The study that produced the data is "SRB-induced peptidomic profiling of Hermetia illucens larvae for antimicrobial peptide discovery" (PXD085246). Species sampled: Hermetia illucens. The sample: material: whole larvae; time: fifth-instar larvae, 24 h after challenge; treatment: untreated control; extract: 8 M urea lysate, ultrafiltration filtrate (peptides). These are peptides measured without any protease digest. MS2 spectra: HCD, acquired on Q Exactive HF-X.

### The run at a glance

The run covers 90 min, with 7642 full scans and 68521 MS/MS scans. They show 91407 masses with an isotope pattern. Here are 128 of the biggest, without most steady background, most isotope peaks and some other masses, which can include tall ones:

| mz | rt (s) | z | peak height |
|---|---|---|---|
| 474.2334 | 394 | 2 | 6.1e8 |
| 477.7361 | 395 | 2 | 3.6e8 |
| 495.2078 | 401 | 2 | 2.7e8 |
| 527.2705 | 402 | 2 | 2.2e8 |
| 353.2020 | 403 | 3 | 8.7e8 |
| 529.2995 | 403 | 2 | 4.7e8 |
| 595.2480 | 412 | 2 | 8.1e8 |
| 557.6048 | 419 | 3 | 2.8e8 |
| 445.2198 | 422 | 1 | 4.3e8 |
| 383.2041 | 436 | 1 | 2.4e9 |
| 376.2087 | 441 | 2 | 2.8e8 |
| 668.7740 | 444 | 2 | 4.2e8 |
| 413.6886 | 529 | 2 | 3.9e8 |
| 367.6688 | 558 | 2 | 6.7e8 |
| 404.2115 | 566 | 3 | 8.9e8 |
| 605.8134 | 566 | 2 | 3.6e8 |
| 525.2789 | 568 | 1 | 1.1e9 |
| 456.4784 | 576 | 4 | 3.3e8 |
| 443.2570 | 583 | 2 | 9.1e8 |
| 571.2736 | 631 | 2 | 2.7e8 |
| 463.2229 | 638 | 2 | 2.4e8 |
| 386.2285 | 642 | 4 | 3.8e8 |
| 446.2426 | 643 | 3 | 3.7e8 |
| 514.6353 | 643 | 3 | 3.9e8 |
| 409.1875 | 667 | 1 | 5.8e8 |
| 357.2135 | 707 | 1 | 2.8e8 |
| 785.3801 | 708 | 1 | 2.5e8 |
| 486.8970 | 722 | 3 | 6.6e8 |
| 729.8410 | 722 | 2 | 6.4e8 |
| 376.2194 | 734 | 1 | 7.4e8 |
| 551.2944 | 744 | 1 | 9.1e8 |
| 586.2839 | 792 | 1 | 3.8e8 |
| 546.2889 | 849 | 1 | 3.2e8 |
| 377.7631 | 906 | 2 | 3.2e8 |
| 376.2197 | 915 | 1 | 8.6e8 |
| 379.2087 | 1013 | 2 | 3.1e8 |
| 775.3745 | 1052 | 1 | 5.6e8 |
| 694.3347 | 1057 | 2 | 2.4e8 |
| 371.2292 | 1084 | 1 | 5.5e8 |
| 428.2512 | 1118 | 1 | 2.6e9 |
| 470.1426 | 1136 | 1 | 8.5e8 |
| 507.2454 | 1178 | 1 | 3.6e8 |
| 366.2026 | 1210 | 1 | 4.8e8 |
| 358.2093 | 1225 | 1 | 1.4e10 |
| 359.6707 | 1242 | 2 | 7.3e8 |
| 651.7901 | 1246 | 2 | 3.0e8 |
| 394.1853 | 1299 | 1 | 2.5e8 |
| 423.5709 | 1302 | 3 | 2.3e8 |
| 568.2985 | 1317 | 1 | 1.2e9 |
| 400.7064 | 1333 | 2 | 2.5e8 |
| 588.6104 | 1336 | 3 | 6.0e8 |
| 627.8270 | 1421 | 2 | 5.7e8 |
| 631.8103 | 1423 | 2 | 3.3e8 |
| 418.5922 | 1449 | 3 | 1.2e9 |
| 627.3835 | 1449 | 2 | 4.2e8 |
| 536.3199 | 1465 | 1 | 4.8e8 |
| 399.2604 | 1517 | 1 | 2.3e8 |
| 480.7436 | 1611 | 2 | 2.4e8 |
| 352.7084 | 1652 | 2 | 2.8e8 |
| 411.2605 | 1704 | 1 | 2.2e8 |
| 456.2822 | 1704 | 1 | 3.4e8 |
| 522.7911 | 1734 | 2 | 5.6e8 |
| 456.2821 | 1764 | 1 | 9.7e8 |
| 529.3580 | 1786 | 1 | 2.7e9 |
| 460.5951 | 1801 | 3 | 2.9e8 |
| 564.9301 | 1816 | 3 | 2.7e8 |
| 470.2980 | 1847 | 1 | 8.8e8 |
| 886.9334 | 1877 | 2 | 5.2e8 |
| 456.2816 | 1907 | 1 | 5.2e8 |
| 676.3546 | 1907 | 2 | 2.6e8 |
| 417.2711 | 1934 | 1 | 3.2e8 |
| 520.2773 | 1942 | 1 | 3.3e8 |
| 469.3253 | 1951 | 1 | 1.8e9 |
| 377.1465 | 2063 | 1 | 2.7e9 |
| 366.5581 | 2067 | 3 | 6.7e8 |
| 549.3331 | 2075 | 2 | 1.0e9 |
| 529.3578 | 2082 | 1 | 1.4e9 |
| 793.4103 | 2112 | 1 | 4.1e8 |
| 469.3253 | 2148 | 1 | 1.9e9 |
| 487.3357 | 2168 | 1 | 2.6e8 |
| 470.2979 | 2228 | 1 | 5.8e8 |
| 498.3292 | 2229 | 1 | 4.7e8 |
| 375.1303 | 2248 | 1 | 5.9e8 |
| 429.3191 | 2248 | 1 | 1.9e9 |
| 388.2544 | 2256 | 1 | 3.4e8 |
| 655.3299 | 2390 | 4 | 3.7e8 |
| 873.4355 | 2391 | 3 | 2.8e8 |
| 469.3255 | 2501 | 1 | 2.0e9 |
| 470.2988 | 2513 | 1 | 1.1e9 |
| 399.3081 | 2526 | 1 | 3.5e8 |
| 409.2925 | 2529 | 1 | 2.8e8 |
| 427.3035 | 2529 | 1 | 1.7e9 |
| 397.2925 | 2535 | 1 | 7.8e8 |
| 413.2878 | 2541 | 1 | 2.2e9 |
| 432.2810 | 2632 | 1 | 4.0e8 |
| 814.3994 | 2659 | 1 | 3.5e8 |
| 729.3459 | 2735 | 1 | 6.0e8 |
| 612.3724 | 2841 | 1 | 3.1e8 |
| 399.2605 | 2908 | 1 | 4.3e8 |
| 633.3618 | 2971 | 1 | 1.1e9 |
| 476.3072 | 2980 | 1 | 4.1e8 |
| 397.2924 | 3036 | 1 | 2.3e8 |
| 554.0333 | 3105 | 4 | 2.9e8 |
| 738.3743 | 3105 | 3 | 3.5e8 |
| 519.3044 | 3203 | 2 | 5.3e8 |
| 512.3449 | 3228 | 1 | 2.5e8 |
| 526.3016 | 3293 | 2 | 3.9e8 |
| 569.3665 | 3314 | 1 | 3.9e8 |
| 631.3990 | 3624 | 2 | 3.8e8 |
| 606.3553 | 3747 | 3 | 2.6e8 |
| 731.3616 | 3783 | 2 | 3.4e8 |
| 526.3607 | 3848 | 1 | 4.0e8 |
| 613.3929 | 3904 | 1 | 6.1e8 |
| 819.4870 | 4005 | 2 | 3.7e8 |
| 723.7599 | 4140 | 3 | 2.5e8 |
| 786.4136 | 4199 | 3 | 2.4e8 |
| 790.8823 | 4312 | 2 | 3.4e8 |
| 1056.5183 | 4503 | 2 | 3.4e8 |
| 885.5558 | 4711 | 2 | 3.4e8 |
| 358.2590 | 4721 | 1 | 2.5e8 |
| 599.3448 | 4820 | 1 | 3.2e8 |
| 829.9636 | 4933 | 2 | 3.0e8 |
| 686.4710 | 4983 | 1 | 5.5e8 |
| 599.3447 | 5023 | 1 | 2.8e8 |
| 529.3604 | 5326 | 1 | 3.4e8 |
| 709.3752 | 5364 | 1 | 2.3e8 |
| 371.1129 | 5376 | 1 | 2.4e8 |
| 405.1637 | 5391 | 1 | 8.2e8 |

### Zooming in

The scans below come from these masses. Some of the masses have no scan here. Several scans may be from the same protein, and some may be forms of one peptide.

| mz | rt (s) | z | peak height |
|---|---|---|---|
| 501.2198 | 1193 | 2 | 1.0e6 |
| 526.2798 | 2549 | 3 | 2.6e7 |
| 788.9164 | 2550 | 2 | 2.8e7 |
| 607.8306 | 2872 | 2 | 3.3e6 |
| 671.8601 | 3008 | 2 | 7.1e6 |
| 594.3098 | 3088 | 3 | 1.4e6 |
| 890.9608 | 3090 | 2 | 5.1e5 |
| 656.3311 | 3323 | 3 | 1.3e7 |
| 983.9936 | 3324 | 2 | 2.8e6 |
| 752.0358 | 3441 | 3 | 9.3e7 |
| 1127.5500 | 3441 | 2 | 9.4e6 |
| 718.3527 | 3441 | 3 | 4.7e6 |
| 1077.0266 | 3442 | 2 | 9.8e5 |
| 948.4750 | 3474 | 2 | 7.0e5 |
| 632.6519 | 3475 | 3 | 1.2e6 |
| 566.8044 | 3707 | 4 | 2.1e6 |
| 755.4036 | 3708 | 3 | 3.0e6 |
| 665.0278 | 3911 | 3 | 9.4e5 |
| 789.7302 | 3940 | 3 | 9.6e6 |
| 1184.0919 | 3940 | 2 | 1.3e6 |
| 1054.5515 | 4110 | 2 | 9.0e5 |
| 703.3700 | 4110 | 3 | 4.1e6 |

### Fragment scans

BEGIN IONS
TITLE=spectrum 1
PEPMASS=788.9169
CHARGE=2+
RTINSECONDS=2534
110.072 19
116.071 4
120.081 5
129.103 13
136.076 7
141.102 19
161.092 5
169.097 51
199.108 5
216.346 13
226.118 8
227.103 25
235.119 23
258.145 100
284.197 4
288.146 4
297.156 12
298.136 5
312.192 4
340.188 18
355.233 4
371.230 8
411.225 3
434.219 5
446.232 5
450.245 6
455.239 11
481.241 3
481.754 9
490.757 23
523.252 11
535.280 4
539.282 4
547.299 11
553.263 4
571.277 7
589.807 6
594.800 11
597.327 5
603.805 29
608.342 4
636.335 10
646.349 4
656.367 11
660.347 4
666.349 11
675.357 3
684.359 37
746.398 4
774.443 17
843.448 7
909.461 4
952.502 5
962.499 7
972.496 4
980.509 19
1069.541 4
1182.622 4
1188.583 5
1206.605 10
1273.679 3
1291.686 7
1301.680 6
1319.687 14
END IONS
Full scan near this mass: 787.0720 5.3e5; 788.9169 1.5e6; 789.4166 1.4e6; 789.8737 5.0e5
Shortlist:
- HPAGAHLPQAPEIPAA (confidence 99%)
Source protein: Uncharacterized protein (HERILL_LOCUS5467, A0A7R8ULW8)
Annotated peaks:
110.072  imm. H
141.102  PA-CO internal
161.092  y2+
169.097  PA internal
199.108  PE-CO internal
226.118  PQ internal
227.103  PE internal
235.119  b2+
258.145  y3+
288.146  b3-H2O+
297.156  PQA internal
340.188  PEI internal
371.230  y4+
411.225  APEI internal
434.219  b5+
446.232  b9-H2O++
455.239  b9++
481.754  b10-H2O++
490.757  b10++
523.252  PQAPE internal
539.282  b11++
547.299  PAGAHL internal
553.263  b6-H2O+
571.277  b6+
594.800  b12-H2O++
597.327  y6+
603.805  b12++
636.335  PQAPEI internal
656.367  a7+
660.347  b13++
666.349  b7-H2O+
684.359  b7+
962.499  b10-H2O+
980.509  b10+
1188.583  b12-H2O+
1206.605  b12+
1291.686  a13+
1301.680  b13-H2O+
1319.687  b13+

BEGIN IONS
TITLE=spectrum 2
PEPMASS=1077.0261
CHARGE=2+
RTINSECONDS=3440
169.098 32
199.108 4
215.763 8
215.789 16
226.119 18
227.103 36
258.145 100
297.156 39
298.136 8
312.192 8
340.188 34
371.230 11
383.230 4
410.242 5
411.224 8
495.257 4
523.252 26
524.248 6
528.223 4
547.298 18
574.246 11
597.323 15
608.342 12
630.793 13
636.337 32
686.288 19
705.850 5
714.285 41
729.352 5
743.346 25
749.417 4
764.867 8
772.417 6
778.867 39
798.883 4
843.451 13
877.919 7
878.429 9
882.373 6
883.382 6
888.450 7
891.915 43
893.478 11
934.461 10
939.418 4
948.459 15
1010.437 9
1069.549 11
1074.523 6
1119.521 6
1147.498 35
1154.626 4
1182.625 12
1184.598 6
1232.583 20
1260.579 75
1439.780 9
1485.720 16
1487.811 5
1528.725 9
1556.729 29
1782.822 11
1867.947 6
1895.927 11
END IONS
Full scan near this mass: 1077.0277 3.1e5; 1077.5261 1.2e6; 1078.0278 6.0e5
Compared with scan 1, the neutral mass is about 576.22 Da heavier. The peaks in common include scan 1's y3+, y4+ and y6+. Moved by the same mass, divided by the ion's charge: that scan's b5+ to 1010.437 (b11+ here), b6+ to 1147.498 (b12+ here), b7+ to 1260.579 (b13+ here), b9++ to 743.346 (b15++ here), b10+ to 1556.729 (b16+ here).
Shortlist:
- ADADGFHPAGAHLPQAPEIPAA (confidence 90%)
Source protein: Uncharacterized protein (HERILL_LOCUS5467, A0A7R8ULW8)
Annotated peaks:
169.098  PA internal
199.108  PE-CO internal
226.119  PQ internal
227.103  PE internal
258.145  y3+
297.156  PQA internal
340.188  PEI internal
371.230  y4+
410.242  LPQA internal
411.224  APEI internal
523.252  PQAPE internal
547.298  PAGAHL internal
574.246  b12++
597.323  y6+
630.793  b13++
636.337  y13++
686.288  a7+
714.285  b7+
743.346  b15++
778.867  b16++
882.373  b9+
883.382  b9+ 13C
891.915  b18++
893.478  y9+
948.459  b19++
1010.437  b11+
1147.498  b12+
1232.583  a13+
1260.579  b13+
1439.780  y15+
1528.725  a16+
1556.729  b16+
1782.822  b18+
1895.927  b19+

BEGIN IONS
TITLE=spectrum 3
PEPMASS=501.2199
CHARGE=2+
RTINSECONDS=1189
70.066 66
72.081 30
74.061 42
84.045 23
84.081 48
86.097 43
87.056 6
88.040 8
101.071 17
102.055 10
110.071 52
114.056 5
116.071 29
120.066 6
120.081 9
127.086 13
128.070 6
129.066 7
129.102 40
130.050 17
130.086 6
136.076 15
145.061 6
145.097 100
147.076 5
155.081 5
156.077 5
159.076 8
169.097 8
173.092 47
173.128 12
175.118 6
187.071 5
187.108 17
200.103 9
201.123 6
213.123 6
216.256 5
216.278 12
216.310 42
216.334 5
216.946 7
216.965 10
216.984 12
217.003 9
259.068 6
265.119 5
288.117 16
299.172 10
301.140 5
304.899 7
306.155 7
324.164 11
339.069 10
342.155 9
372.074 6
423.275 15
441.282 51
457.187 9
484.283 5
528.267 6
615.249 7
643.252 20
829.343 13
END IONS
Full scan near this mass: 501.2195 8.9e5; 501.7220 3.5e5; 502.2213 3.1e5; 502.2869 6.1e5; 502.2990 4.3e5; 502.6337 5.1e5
Shortlist:
- TADADGFHPA (confidence 80%)
Source protein: Uncharacterized protein (HERILL_LOCUS5467, A0A7R8ULW8), if the peptide is right
Annotated peaks:
70.066  imm. P
74.061  a1+
88.040  imm. D
110.071  imm. H
120.081  imm. F
145.097  a2+
155.081  b2-H2O+
169.097  y2-H2O+
173.092  b2+
187.108  y2+
288.117  b3+
306.155  y3-H2O+
324.164  y3+
342.155  GFH internal
528.267  y5+
829.343  y8+

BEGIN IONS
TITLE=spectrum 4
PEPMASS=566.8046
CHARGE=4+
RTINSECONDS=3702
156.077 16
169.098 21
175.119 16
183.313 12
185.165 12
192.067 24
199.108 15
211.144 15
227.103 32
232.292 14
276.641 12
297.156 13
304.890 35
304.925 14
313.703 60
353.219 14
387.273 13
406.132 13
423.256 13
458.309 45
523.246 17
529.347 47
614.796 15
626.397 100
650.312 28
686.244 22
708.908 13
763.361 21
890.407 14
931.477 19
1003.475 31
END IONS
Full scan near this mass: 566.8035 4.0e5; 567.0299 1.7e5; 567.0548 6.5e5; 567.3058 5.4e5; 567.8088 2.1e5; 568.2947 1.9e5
Shortlist:
- DGFHPAGAHLPQAPEIPAAIVR (confidence 90%)
Source protein: Uncharacterized protein (HERILL_LOCUS5467, A0A7R8ULW8)
Annotated peaks:
169.098  PA internal
175.119  y1+
199.108  PE-CO internal
211.144  LP internal
227.103  PE internal
297.156  PQA internal
313.703  y6++
353.219  IPAA internal
387.273  y3+
458.309  y4+
529.347  y5+
614.796  b12++
626.397  y6+
650.312  b13++
763.361  b15++
1003.475  b10+

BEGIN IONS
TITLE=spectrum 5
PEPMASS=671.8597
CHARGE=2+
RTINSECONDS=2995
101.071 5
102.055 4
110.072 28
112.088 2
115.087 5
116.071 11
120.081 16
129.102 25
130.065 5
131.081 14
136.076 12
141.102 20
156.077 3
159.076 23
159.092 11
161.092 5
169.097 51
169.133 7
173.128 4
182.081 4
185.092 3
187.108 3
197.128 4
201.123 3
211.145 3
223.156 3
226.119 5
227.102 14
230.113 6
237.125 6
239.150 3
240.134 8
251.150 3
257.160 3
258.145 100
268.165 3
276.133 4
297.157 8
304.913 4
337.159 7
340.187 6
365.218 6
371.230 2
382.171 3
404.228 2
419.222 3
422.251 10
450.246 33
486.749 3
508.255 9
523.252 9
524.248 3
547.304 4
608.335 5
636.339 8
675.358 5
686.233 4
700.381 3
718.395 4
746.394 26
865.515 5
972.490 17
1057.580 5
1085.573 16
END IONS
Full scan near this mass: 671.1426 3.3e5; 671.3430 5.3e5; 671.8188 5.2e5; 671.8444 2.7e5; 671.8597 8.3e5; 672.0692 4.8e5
Relative to scan 1, this peptide measures about 234.11 Da lighter. Recurring here: scan 1's y2+, y3+ and y4+. Moved by the same mass, divided by the ion's charge: that scan's b6+ to 337.159 (b4+ here), b7+ to 450.246 (b5+ here), b10+ to 746.394 (b8+ here), b12+ to 972.490 (b10+ here), b12++ to 486.749 (b10++ here).
Shortlist:
- AGAHLPQAPEIPAA (confidence 99%)
Source protein: Uncharacterized protein (HERILL_LOCUS5467, A0A7R8ULW8)
Annotated peaks:
101.071  a2+
102.055  imm. E
110.072  imm. H
141.102  AP-CO internal
161.092  y2+
169.097  AP internal
211.145  LP internal
223.156  HL-CO internal
226.119  PQ internal
227.102  PE internal
240.134  y3-H2O+
251.150  HL internal
258.145  y3+
297.157  PQA internal
337.159  b4+
340.187  PEI internal
371.230  y4+
422.251  a5+
450.246  b5+
486.749  b10++
523.252  PQAPE internal
547.304  b6+
636.339  y13++
675.358  b7+
718.395  a8+
746.394  b8+
972.490  b10+
1057.580  a11+
1085.573  b11+

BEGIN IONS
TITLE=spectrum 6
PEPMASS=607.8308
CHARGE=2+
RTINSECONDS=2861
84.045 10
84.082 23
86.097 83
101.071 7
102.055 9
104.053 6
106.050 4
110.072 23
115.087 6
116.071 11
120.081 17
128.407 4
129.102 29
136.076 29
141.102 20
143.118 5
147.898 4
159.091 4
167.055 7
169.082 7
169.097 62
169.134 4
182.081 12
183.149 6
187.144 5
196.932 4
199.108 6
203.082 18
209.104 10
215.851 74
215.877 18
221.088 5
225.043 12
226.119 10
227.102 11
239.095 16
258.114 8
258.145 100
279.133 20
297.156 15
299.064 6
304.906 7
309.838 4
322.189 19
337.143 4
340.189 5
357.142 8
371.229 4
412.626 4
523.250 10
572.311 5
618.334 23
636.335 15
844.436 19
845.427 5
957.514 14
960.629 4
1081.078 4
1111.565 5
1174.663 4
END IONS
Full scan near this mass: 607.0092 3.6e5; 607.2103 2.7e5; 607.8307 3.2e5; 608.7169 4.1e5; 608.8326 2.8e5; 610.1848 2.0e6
Compared with scan 5, the neutral mass is about 128.06 Da lighter. The peaks in common include that scan's y3+ and y4+. Shifted by that mass: that scan's b4+ to 209.104 (b2+ here), b5+ to 322.189 (b3+ here), b8+ to 618.334 (b6+ here), b10+ to 844.436 (b8+ here), b11+ to 957.514 (b9+ here).
Shortlist:
- AHLPQAPEIPAA (confidence 95%)
Source protein: Uncharacterized protein (HERILL_LOCUS5467, A0A7R8ULW8)
Annotated peaks:
84.045  imm. E-H2O
86.097  imm. L/I
101.071  imm. Q
102.055  imm. E
110.072  imm. H
209.104  b2+
258.145  y3+
297.156  PQA internal
322.189  b3+
340.189  PEI internal
371.229  y4+
523.250  PQAPE internal
572.311  y11++
618.334  b6+
636.335  PQAPEI internal
844.436  b8+
957.514  b9+

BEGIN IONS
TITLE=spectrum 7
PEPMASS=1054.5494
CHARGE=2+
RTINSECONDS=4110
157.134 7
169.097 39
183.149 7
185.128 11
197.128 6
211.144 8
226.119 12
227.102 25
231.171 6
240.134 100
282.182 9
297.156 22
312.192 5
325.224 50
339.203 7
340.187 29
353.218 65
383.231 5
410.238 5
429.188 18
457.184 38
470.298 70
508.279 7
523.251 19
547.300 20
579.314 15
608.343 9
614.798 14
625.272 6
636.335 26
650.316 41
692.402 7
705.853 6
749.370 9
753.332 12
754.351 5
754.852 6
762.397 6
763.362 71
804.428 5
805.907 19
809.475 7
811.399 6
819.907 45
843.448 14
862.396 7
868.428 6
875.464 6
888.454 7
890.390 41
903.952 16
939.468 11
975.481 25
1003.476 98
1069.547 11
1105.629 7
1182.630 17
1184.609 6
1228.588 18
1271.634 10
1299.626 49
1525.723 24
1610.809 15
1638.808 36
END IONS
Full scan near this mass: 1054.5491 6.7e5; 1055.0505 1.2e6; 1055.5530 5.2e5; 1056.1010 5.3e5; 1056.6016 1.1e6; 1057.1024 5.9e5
Relative to scan 4, this peptide measures about 156.11 Da lighter. The peaks in common include that scan's b10+, b12++, b13++ and b15++. Shifted by that mass: that scan's y3+ to 231.171 (y2+ here), y6+ to 470.298 (y5+ here).
Shortlist:
- DGFHPAGAHLPQAPEIPAAIV (confidence 99%)
Source protein: Uncharacterized protein (HERILL_LOCUS5467, A0A7R8ULW8)
Annotated peaks:
157.134  AI-CO internal
169.097  PA internal
183.149  LP-CO internal
185.128  AI internal
211.144  LP internal
226.119  PQ internal
227.102  PE internal
231.171  y2+
240.134  PAA internal
282.182  IPA internal
297.156  PQA internal
339.203  LPQ internal
340.187  PEI internal
353.218  IPAA internal
410.238  LPQA internal
429.188  a4+
457.184  b4+
470.298  y5+
508.279  PEIPA internal
523.251  PQAPE internal
547.300  PAGAHL internal
579.314  PEIPAA internal
614.798  b12++
625.272  b6+
636.335  PQAPEI internal
650.316  b13++
753.332  b8+
754.852  b15-NH3++
763.362  b15++
809.475  y8+
811.399  b16-NH3++
819.907  b16++
862.396  a9+
868.428  b17++
890.390  b9+
903.952  b18++
939.468  b19++
975.481  a10+
1003.476  b10+
1105.629  y11+
1228.588  b12+
1271.634  a13+
1299.626  b13+
1525.723  b15+
1610.809  a16+
1638.808  b16+

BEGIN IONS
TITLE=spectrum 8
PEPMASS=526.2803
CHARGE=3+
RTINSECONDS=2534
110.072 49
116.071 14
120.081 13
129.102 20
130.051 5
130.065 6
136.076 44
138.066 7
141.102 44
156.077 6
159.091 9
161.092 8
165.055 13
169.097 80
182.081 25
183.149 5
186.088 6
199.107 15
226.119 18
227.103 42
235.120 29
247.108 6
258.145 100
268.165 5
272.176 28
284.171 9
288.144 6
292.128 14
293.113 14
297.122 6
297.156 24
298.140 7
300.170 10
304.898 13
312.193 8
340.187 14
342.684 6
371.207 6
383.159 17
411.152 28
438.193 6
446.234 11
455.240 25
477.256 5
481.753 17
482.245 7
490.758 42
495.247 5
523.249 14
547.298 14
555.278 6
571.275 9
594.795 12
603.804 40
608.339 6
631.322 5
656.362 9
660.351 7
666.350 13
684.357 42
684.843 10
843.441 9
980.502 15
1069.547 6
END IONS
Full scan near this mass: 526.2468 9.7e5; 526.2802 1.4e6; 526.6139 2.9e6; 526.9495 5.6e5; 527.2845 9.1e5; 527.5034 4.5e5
The same neutral mass as scan 1, at another charge and at about the same time. The peaks in common include that scan's b7+, b9++, b10+, b10++, b12++, b13++, y2+ and y3+.
Shortlist:
- HPAGAHLPQAPEIPAA (confidence 99%)
Source protein: Uncharacterized protein (HERILL_LOCUS5467, A0A7R8ULW8)
Annotated peaks:
110.072  imm. H
161.092  y2+
226.119  PAG internal
235.120  b2+
258.145  y3+
288.144  b3-H2O+
297.156  PQA internal
298.140  APE internal
340.187  PEI internal
342.684  b7++
446.234  b9-H2O++
455.240  b9++
481.753  b10-H2O++
482.245  b10-NH3++
490.758  b10++
523.249  PQAPE internal
547.298  PAGAHL internal
571.275  b6+
594.795  b12-H2O++
603.804  b12++
656.362  a7+
660.351  b13++
666.350  b7-H2O+
684.357  b7+
980.502  b10+

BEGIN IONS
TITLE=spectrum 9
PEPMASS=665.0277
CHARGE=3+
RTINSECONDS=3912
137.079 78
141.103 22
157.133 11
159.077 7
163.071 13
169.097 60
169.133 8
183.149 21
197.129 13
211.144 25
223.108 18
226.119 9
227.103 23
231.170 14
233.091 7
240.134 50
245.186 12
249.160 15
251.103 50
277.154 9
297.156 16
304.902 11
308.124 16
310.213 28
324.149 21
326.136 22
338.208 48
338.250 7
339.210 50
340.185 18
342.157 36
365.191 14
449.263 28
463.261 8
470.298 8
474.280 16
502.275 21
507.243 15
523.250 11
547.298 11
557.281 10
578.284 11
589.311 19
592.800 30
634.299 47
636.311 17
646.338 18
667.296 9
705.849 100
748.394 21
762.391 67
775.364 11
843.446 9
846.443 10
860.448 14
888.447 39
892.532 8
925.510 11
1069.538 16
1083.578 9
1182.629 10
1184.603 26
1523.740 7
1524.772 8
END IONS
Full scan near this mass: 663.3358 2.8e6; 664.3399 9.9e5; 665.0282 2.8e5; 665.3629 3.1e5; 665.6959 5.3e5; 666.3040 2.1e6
Compared with scan 7, the neutral mass is about 115.02 Da lighter. The peaks in common include that scan's y2+ and y5+. Shifted by that mass, divided by the ion's charge: that scan's b4+ to 342.157 (b3+ here), b9+ to 775.364 (b8+ here), b10+ to 888.447 (b9+ here), b12++ to 557.281 (b11++ here), b13+ to 1184.603 (b12+ here).
Shortlist:
- GFHPAGAHLPQAPEIPAAIV (confidence 90%)
Source protein: Uncharacterized protein (HERILL_LOCUS5467, A0A7R8ULW8)
Annotated peaks:
226.119  PAG internal
231.170  y2+
240.134  PAA internal
297.156  PQA internal
324.149  b3-H2O+
340.185  PEI internal
342.157  b3+
470.298  y5+
523.250  PQAPE internal
547.298  PAGAHL internal
557.281  b11++
592.800  b12++
705.849  b14++
762.391  b15++
775.364  b8+
846.443  b17++
860.448  a9+
888.447  b9+
1184.603  b12+

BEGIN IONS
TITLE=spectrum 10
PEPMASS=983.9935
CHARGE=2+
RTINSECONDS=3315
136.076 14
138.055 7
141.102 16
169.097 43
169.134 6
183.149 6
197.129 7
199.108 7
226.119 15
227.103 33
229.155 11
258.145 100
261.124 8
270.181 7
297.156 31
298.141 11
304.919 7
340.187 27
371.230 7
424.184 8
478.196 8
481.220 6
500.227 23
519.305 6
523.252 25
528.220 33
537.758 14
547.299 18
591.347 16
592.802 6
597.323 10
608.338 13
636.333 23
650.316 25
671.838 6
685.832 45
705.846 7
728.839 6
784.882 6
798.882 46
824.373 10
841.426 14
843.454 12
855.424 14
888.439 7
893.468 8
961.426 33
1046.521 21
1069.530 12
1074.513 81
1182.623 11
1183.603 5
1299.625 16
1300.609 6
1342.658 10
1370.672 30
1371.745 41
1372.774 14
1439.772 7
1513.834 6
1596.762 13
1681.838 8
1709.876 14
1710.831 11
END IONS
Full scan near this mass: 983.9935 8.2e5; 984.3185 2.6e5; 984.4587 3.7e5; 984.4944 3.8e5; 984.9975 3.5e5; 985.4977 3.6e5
Compared with scan 2, the neutral mass is about 186.07 Da lighter. Recurring here: scan 2's y3+, y4+, y6+, y9+, y13++ and y15+. Moved by the same mass, divided by the ion's charge: scan 2's b7+ to 528.220 (b5+ here), b11+ to 824.373 (b9+ here), b12+ to 961.426 (b10+ here), b12++ to 481.220 (b10++ here), b13+ to 1074.513 (b11+ here).
Shortlist:
- ADGFHPAGAHLPQAPEIPAA (confidence 90%)
Source protein: Uncharacterized protein (HERILL_LOCUS5467, A0A7R8ULW8)
Annotated peaks:
141.102  PA-CO internal
169.097  PA internal
199.108  PE-CO internal
226.119  PQ internal
227.103  PE internal
258.145  y3+
297.156  PQA internal
298.141  APE internal
340.187  PEI internal
371.230  y4+
481.220  b10++
500.227  a5+
523.252  PQAPE internal
528.220  b5+
537.758  b11++
547.299  PAGAHL internal
597.323  y6+
636.333  y13++
650.316  b13++
685.832  b14++
798.882  b16++
824.373  b9+
855.424  b17++
893.468  y9+
961.426  b10+
1046.521  a11+
1074.513  b11+
1299.625  b13+
1342.658  a14+
1370.672  b14+
1439.772  y15+
1596.762  b16+

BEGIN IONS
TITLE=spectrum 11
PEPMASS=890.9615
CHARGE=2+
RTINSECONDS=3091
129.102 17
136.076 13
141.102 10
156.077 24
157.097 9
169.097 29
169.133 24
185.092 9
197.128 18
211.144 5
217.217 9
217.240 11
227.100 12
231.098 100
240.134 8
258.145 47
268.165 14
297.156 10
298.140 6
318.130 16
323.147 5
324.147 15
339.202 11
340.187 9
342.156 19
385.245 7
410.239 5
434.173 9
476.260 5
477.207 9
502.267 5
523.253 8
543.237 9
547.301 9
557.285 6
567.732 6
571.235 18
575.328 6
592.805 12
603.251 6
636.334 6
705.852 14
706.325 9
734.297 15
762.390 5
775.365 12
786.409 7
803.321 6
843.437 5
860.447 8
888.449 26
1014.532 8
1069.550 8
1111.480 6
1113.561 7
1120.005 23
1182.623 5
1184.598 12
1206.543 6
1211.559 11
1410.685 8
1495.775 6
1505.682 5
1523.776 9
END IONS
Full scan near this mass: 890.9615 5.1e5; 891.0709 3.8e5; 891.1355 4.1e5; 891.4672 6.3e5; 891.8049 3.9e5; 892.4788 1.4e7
Relative to scan 10, the neutral mass is about 186.06 Da lighter. Recurring here: that scan's y3+ and y13++. Shifted by that mass, divided by the ion's charge: scan 10's b5+ to 342.156 (b3+ here), b10+ to 775.365 (b8+ here), b11+ to 888.449 (b9+ here), b13+ to 1113.561 (b11+ here), b13++ to 557.285 (b11++ here).
Shortlist:
- GFHPAGAHLPQAPEIPAA (confidence 90%)
Source protein: Uncharacterized protein (HERILL_LOCUS5467, A0A7R8ULW8)
Annotated peaks:
240.134  y3-H2O+
258.145  y3+
297.156  PQA internal
298.140  APE internal
324.147  b3-H2O+
339.202  LPQ internal
340.187  PEI internal
342.156  b3+
410.239  LPQA internal
476.260  HLPQ internal
523.253  PQAPE internal
547.301  PAGAHL internal
557.285  b11++
592.805  b12++
636.334  y13++
705.852  b14++
762.390  b15++
775.365  b8+
888.449  b9+
1113.561  b11+
1184.598  b12+
1410.685  b14+
1495.775  a15+
1523.776  b15+

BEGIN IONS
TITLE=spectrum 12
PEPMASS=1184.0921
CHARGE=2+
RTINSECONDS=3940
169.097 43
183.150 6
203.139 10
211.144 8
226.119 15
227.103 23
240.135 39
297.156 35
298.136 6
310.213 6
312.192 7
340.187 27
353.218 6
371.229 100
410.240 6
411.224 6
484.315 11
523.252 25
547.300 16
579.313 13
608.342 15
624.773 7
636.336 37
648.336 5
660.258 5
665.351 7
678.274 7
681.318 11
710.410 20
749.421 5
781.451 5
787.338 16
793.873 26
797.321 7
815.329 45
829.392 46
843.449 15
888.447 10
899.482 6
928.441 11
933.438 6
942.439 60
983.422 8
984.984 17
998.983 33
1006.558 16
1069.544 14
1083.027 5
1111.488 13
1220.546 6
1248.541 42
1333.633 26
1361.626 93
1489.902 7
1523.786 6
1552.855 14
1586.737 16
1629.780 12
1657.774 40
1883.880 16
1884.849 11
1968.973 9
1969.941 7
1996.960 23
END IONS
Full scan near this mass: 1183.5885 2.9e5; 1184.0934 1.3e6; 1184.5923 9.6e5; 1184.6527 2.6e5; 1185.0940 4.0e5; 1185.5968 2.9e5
Compared with scan 2, the neutral mass is about 214.13 Da heavier. Shifted by that mass, divided by the ion's charge: that scan's b12+ to 1361.626 (b14+ here), b12++ to 681.318 (b14++ here), b18+ to 1996.960 (b20+ here), b18++ to 998.983 (b20++ here).
Shortlist:
- TADADGFHPAGAHLPQAPEIPAAI (confidence 90%)
Source protein: Uncharacterized protein (HERILL_LOCUS5467, A0A7R8ULW8)
Annotated peaks:
169.097  PA internal
183.150  LP-CO internal
203.139  y2+
211.144  LP internal
226.119  PQ internal
227.103  PE internal
240.135  PAA internal
297.156  PQA internal
340.187  PEI internal
353.218  y4-H2O+
371.229  y4+
410.240  LPQA internal
411.224  APEI internal
484.315  y5+
523.252  PQAPE internal
547.300  PAGAHL internal
579.313  PEIPAA internal
624.773  b13++
636.336  PQAPEI internal
660.258  b7-H2O+
678.274  b7+
681.318  b14++
710.410  y7+
781.451  y8+
787.338  a8+
793.873  b16++
797.321  b8-H2O+
815.329  b8+
829.392  b17++
933.438  b19-H2O++
942.439  b19++
983.422  b10+
998.983  b20++
1006.558  y10+
1083.027  b22++
1111.488  b12+
1220.546  a13+
1248.541  b13+
1333.633  a14+
1361.626  b14+
1552.855  y16+
1586.737  b16+
1629.780  a17+
1657.774  b17+
1883.880  b19+
1968.973  a20+
1996.960  b20+

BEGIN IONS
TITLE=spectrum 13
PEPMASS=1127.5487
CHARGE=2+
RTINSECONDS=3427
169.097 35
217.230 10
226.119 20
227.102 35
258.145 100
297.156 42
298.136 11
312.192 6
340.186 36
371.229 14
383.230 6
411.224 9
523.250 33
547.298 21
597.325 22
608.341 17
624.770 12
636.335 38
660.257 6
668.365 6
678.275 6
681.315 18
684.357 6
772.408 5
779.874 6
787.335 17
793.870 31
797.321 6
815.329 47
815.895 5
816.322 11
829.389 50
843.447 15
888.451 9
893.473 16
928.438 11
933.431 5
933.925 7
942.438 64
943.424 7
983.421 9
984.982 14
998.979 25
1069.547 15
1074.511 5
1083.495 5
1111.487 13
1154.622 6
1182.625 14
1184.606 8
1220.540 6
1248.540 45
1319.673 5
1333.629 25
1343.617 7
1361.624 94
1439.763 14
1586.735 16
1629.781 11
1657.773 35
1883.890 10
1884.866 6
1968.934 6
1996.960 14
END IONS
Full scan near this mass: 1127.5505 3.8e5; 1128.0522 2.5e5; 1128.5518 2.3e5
Compared with scan 2, the neutral mass is about 101.05 Da heavier. Recurring here: scan 2's y3+, y4+, y6+, y9+, y13++ and y15+. Shifted by that mass, divided by the ion's charge: that scan's b7+ to 815.329 (b8+ here), b9+ to 983.421 (b10+ here), b11+ to 1111.487 (b12+ here), b12+ to 1248.540 (b13+ here), b12++ to 624.770 (b13++ here).
Shortlist:
- TADADGFHPAGAHLPQAPEIPAA (confidence 90%)
Source protein: Uncharacterized protein (HERILL_LOCUS5467, A0A7R8ULW8)
Annotated peaks:
169.097  PA internal
226.119  PQ internal
227.102  PE internal
258.145  y3+
297.156  PQA internal
340.186  PEI internal
371.229  y4+
411.224  APEI internal
523.250  PQAPE internal
547.298  PAGAHL internal
597.325  y6+
624.770  b13++
636.335  y13++
660.257  b7-H2O+
668.365  y7+
678.275  b7+
681.315  b14++
787.335  a8+
793.870  b16++
797.321  b8-H2O+
815.329  b8+
829.389  b17++
893.473  y9+
933.431  b19-H2O++
933.925  b19-NH3++
942.438  b19++
983.421  b10+
998.979  b20++
1074.511  b22-NH3++
1111.487  b12+
1220.540  a13+
1248.540  b13+
1333.629  a14+
1343.617  b14-H2O+
1361.624  b14+
1439.763  y15+
1586.735  b16+
1629.781  a17+
1657.773  b17+
1996.960  b20+

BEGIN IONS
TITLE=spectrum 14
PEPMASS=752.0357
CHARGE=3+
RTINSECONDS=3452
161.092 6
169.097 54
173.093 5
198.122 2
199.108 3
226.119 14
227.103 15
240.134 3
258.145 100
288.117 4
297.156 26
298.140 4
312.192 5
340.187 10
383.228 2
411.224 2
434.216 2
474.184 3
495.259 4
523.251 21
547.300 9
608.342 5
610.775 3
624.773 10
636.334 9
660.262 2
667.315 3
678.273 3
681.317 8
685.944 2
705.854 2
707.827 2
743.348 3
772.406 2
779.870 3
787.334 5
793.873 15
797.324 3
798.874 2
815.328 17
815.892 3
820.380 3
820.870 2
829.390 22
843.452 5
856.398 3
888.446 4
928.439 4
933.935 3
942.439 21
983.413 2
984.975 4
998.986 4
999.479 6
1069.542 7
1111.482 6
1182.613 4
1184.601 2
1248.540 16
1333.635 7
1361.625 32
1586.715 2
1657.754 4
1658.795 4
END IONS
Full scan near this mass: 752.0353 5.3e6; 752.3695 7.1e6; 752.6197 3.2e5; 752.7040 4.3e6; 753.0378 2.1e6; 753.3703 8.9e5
Same neutral mass as scan 13, in a different charge state and at about the same time. Shared peaks include scan 13's b14+, b14++, b16++, b17++, b19++, b20++, y3+ and y13++.
Shortlist:
- TADADGFHPAGAHLPQAPEIPAA (confidence 99%)
Source protein: Uncharacterized protein (HERILL_LOCUS5467, A0A7R8ULW8)
Annotated peaks:
161.092  y2+
169.097  PA internal
173.093  b2+
198.122  PQ-CO internal
199.108  PE-CO internal
226.119  PQ internal
227.103  PE internal
240.134  y3-H2O+
258.145  y3+
288.117  b3+
297.156  PQA internal
298.140  APE internal
340.187  PEI internal
411.224  APEI internal
434.216  PAGAH internal
474.184  b5+
523.251  PQAPE internal
547.300  PAGAHL internal
624.773  b13++
636.334  y13++
660.262  b7-H2O+
678.273  b7+
681.317  b14++
787.334  a8+
793.873  b16++
797.324  b8-H2O+
815.328  b8+
820.380  b17-H2O++
820.870  b17-NH3++
829.390  b17++
933.935  b19-NH3++
942.439  b19++
983.413  b10+
998.986  b20++
999.479  b20++ 13C
1111.482  b12+
1248.540  b13+
1333.635  a14+
1361.625  b14+

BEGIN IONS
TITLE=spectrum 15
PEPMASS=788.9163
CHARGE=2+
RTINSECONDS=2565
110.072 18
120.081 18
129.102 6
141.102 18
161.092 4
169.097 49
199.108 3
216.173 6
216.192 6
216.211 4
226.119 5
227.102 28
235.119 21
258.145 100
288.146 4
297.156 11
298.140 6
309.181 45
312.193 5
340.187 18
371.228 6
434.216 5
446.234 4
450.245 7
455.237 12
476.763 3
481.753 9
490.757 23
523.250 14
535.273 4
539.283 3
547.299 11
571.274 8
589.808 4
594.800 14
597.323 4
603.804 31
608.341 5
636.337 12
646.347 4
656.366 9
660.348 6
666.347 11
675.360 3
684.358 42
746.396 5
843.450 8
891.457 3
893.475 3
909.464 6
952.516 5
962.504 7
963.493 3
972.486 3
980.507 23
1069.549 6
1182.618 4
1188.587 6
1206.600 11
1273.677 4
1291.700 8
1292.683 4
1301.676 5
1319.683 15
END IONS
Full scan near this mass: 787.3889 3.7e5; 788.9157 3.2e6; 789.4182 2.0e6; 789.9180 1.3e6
Same neutral mass as scan 8, at another charge. Recurring here: scan 8's b7+, b9++, b10+, b10++, b12++, b13++, y2+ and y3+.
Shortlist:
- HPAGAHLPQAPEIPAA (confidence 99%)
Source protein: Uncharacterized protein (HERILL_LOCUS5467, A0A7R8ULW8)
Annotated peaks:
110.072  imm. H
141.102  PA-CO internal
161.092  y2+
169.097  PA internal
199.108  PE-CO internal
226.119  PQ internal
227.102  PE internal
235.119  b2+
258.145  y3+
288.146  b3-H2O+
297.156  PQA internal
298.140  APE internal
340.187  PEI internal
371.228  y4+
434.216  b5+
446.234  b9-H2O++
455.237  b9++
481.753  b10-H2O++
490.757  b10++
523.250  PQAPE internal
539.283  b11++
547.299  PAGAHL internal
571.274  b6+
594.800  b12-H2O++
597.323  y6+
603.804  b12++
636.337  y13++
656.366  a7+
660.348  b13++
666.347  b7-H2O+
684.358  b7+
891.457  b9-H2O+
893.475  y9+
909.464  b9+
952.516  a10+
962.504  b10-H2O+
980.507  b10+
1188.587  b12-H2O+
1206.600  b12+
1301.676  b13-H2O+
1319.683  b13+

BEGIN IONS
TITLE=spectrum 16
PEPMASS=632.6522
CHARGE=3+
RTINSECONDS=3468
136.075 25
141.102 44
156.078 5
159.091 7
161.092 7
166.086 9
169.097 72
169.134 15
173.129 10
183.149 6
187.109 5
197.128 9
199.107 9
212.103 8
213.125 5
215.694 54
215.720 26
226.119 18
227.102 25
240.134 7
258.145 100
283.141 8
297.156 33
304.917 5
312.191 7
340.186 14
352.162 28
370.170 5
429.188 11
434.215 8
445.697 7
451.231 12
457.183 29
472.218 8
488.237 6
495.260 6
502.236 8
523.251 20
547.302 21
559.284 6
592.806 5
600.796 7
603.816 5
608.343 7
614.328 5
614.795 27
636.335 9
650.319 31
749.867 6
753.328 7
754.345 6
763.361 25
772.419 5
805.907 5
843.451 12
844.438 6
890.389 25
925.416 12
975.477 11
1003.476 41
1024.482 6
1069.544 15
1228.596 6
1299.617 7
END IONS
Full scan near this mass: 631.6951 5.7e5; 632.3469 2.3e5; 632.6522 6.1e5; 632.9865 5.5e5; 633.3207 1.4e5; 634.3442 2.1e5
Relative to scan 10, this peptide measures about 71.04 Da lighter. Shared peaks include scan 10's y3+ and y13++. Moved by the same mass, divided by the ion's charge: scan 10's b5+ to 457.183 (b4+ here), b9+ to 753.328 (b8+ here), b10+ to 890.389 (b9+ here), b10++ to 445.697 (b9++ here), b11+ to 1003.476 (b10+ here).
Shortlist:
- DGFHPAGAHLPQAPEIPAA (confidence 99%)
Source protein: Uncharacterized protein (HERILL_LOCUS5467, A0A7R8ULW8)
Annotated peaks:
161.092  y2+
226.119  PAG internal
240.134  y3-H2O+
258.145  y3+
297.156  PQA internal
340.186  PEI internal
429.188  a4+
434.215  PAGAH internal
445.697  b9++
457.183  b4+
502.236  b10++
523.251  PQAPE internal
547.302  PAGAHL internal
614.795  b12++
636.335  y13++
650.319  b13++
753.328  b8+
754.345  b15-H2O++
763.361  b15++
890.389  b9+
975.477  a10+
1003.476  b10+
1228.596  b12+
1299.617  b13+

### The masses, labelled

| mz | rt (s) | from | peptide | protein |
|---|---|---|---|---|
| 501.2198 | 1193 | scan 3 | TADADGFHPA (uncertain) | Uncharacterized protein (A0A7R8ULW8), if the peptide is right |
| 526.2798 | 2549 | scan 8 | HPAGAHLPQAPEIPAA | Uncharacterized protein (A0A7R8ULW8) |
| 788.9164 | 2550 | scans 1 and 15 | HPAGAHLPQAPEIPAA | Uncharacterized protein (A0A7R8ULW8) |
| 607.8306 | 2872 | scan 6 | AHLPQAPEIPAA | Uncharacterized protein (A0A7R8ULW8) |
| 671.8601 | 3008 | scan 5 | AGAHLPQAPEIPAA | Uncharacterized protein (A0A7R8ULW8) |
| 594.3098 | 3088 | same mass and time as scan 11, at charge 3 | GFHPAGAHLPQAPEIPAA | Uncharacterized protein (A0A7R8ULW8) |
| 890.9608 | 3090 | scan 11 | GFHPAGAHLPQAPEIPAA | Uncharacterized protein (A0A7R8ULW8) |
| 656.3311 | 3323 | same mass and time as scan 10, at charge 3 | ADGFHPAGAHLPQAPEIPAA | Uncharacterized protein (A0A7R8ULW8) |
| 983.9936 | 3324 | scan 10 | ADGFHPAGAHLPQAPEIPAA | Uncharacterized protein (A0A7R8ULW8) |
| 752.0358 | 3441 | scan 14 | TADADGFHPAGAHLPQAPEIPAA | Uncharacterized protein (A0A7R8ULW8) |
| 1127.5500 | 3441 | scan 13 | TADADGFHPAGAHLPQAPEIPAA | Uncharacterized protein (A0A7R8ULW8) |
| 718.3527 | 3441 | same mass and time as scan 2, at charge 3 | ADADGFHPAGAHLPQAPEIPAA | Uncharacterized protein (A0A7R8ULW8) |
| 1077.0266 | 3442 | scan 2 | ADADGFHPAGAHLPQAPEIPAA | Uncharacterized protein (A0A7R8ULW8) |
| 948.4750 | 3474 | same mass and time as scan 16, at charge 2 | DGFHPAGAHLPQAPEIPAA | Uncharacterized protein (A0A7R8ULW8) |
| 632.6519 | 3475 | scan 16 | DGFHPAGAHLPQAPEIPAA | Uncharacterized protein (A0A7R8ULW8) |
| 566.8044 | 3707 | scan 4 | DGFHPAGAHLPQAPEIPAAIVR | Uncharacterized protein (A0A7R8ULW8) |
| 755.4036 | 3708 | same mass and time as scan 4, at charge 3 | DGFHPAGAHLPQAPEIPAAIVR | Uncharacterized protein (A0A7R8ULW8) |
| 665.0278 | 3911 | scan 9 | GFHPAGAHLPQAPEIPAAIV | Uncharacterized protein (A0A7R8ULW8) |
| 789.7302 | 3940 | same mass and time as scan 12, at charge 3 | TADADGFHPAGAHLPQAPEIPAAI | Uncharacterized protein (A0A7R8ULW8) |
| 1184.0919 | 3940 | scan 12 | TADADGFHPAGAHLPQAPEIPAAI | Uncharacterized protein (A0A7R8ULW8) |
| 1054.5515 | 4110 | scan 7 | DGFHPAGAHLPQAPEIPAAIV | Uncharacterized protein (A0A7R8ULW8) |
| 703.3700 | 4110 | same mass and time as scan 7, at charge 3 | DGFHPAGAHLPQAPEIPAAIV | Uncharacterized protein (A0A7R8ULW8) |

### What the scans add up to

- Scans 1, 2, 4, 5, 6, 7, 8, 9, 10, 11, 12, 13, 14, 15 and 16: 12 peptides of Uncharacterized protein (HERILL_LOCUS5467, A0A7R8ULW8). These scans cover residues 79-104 of its 126 residues. Scan 3 may belong here too.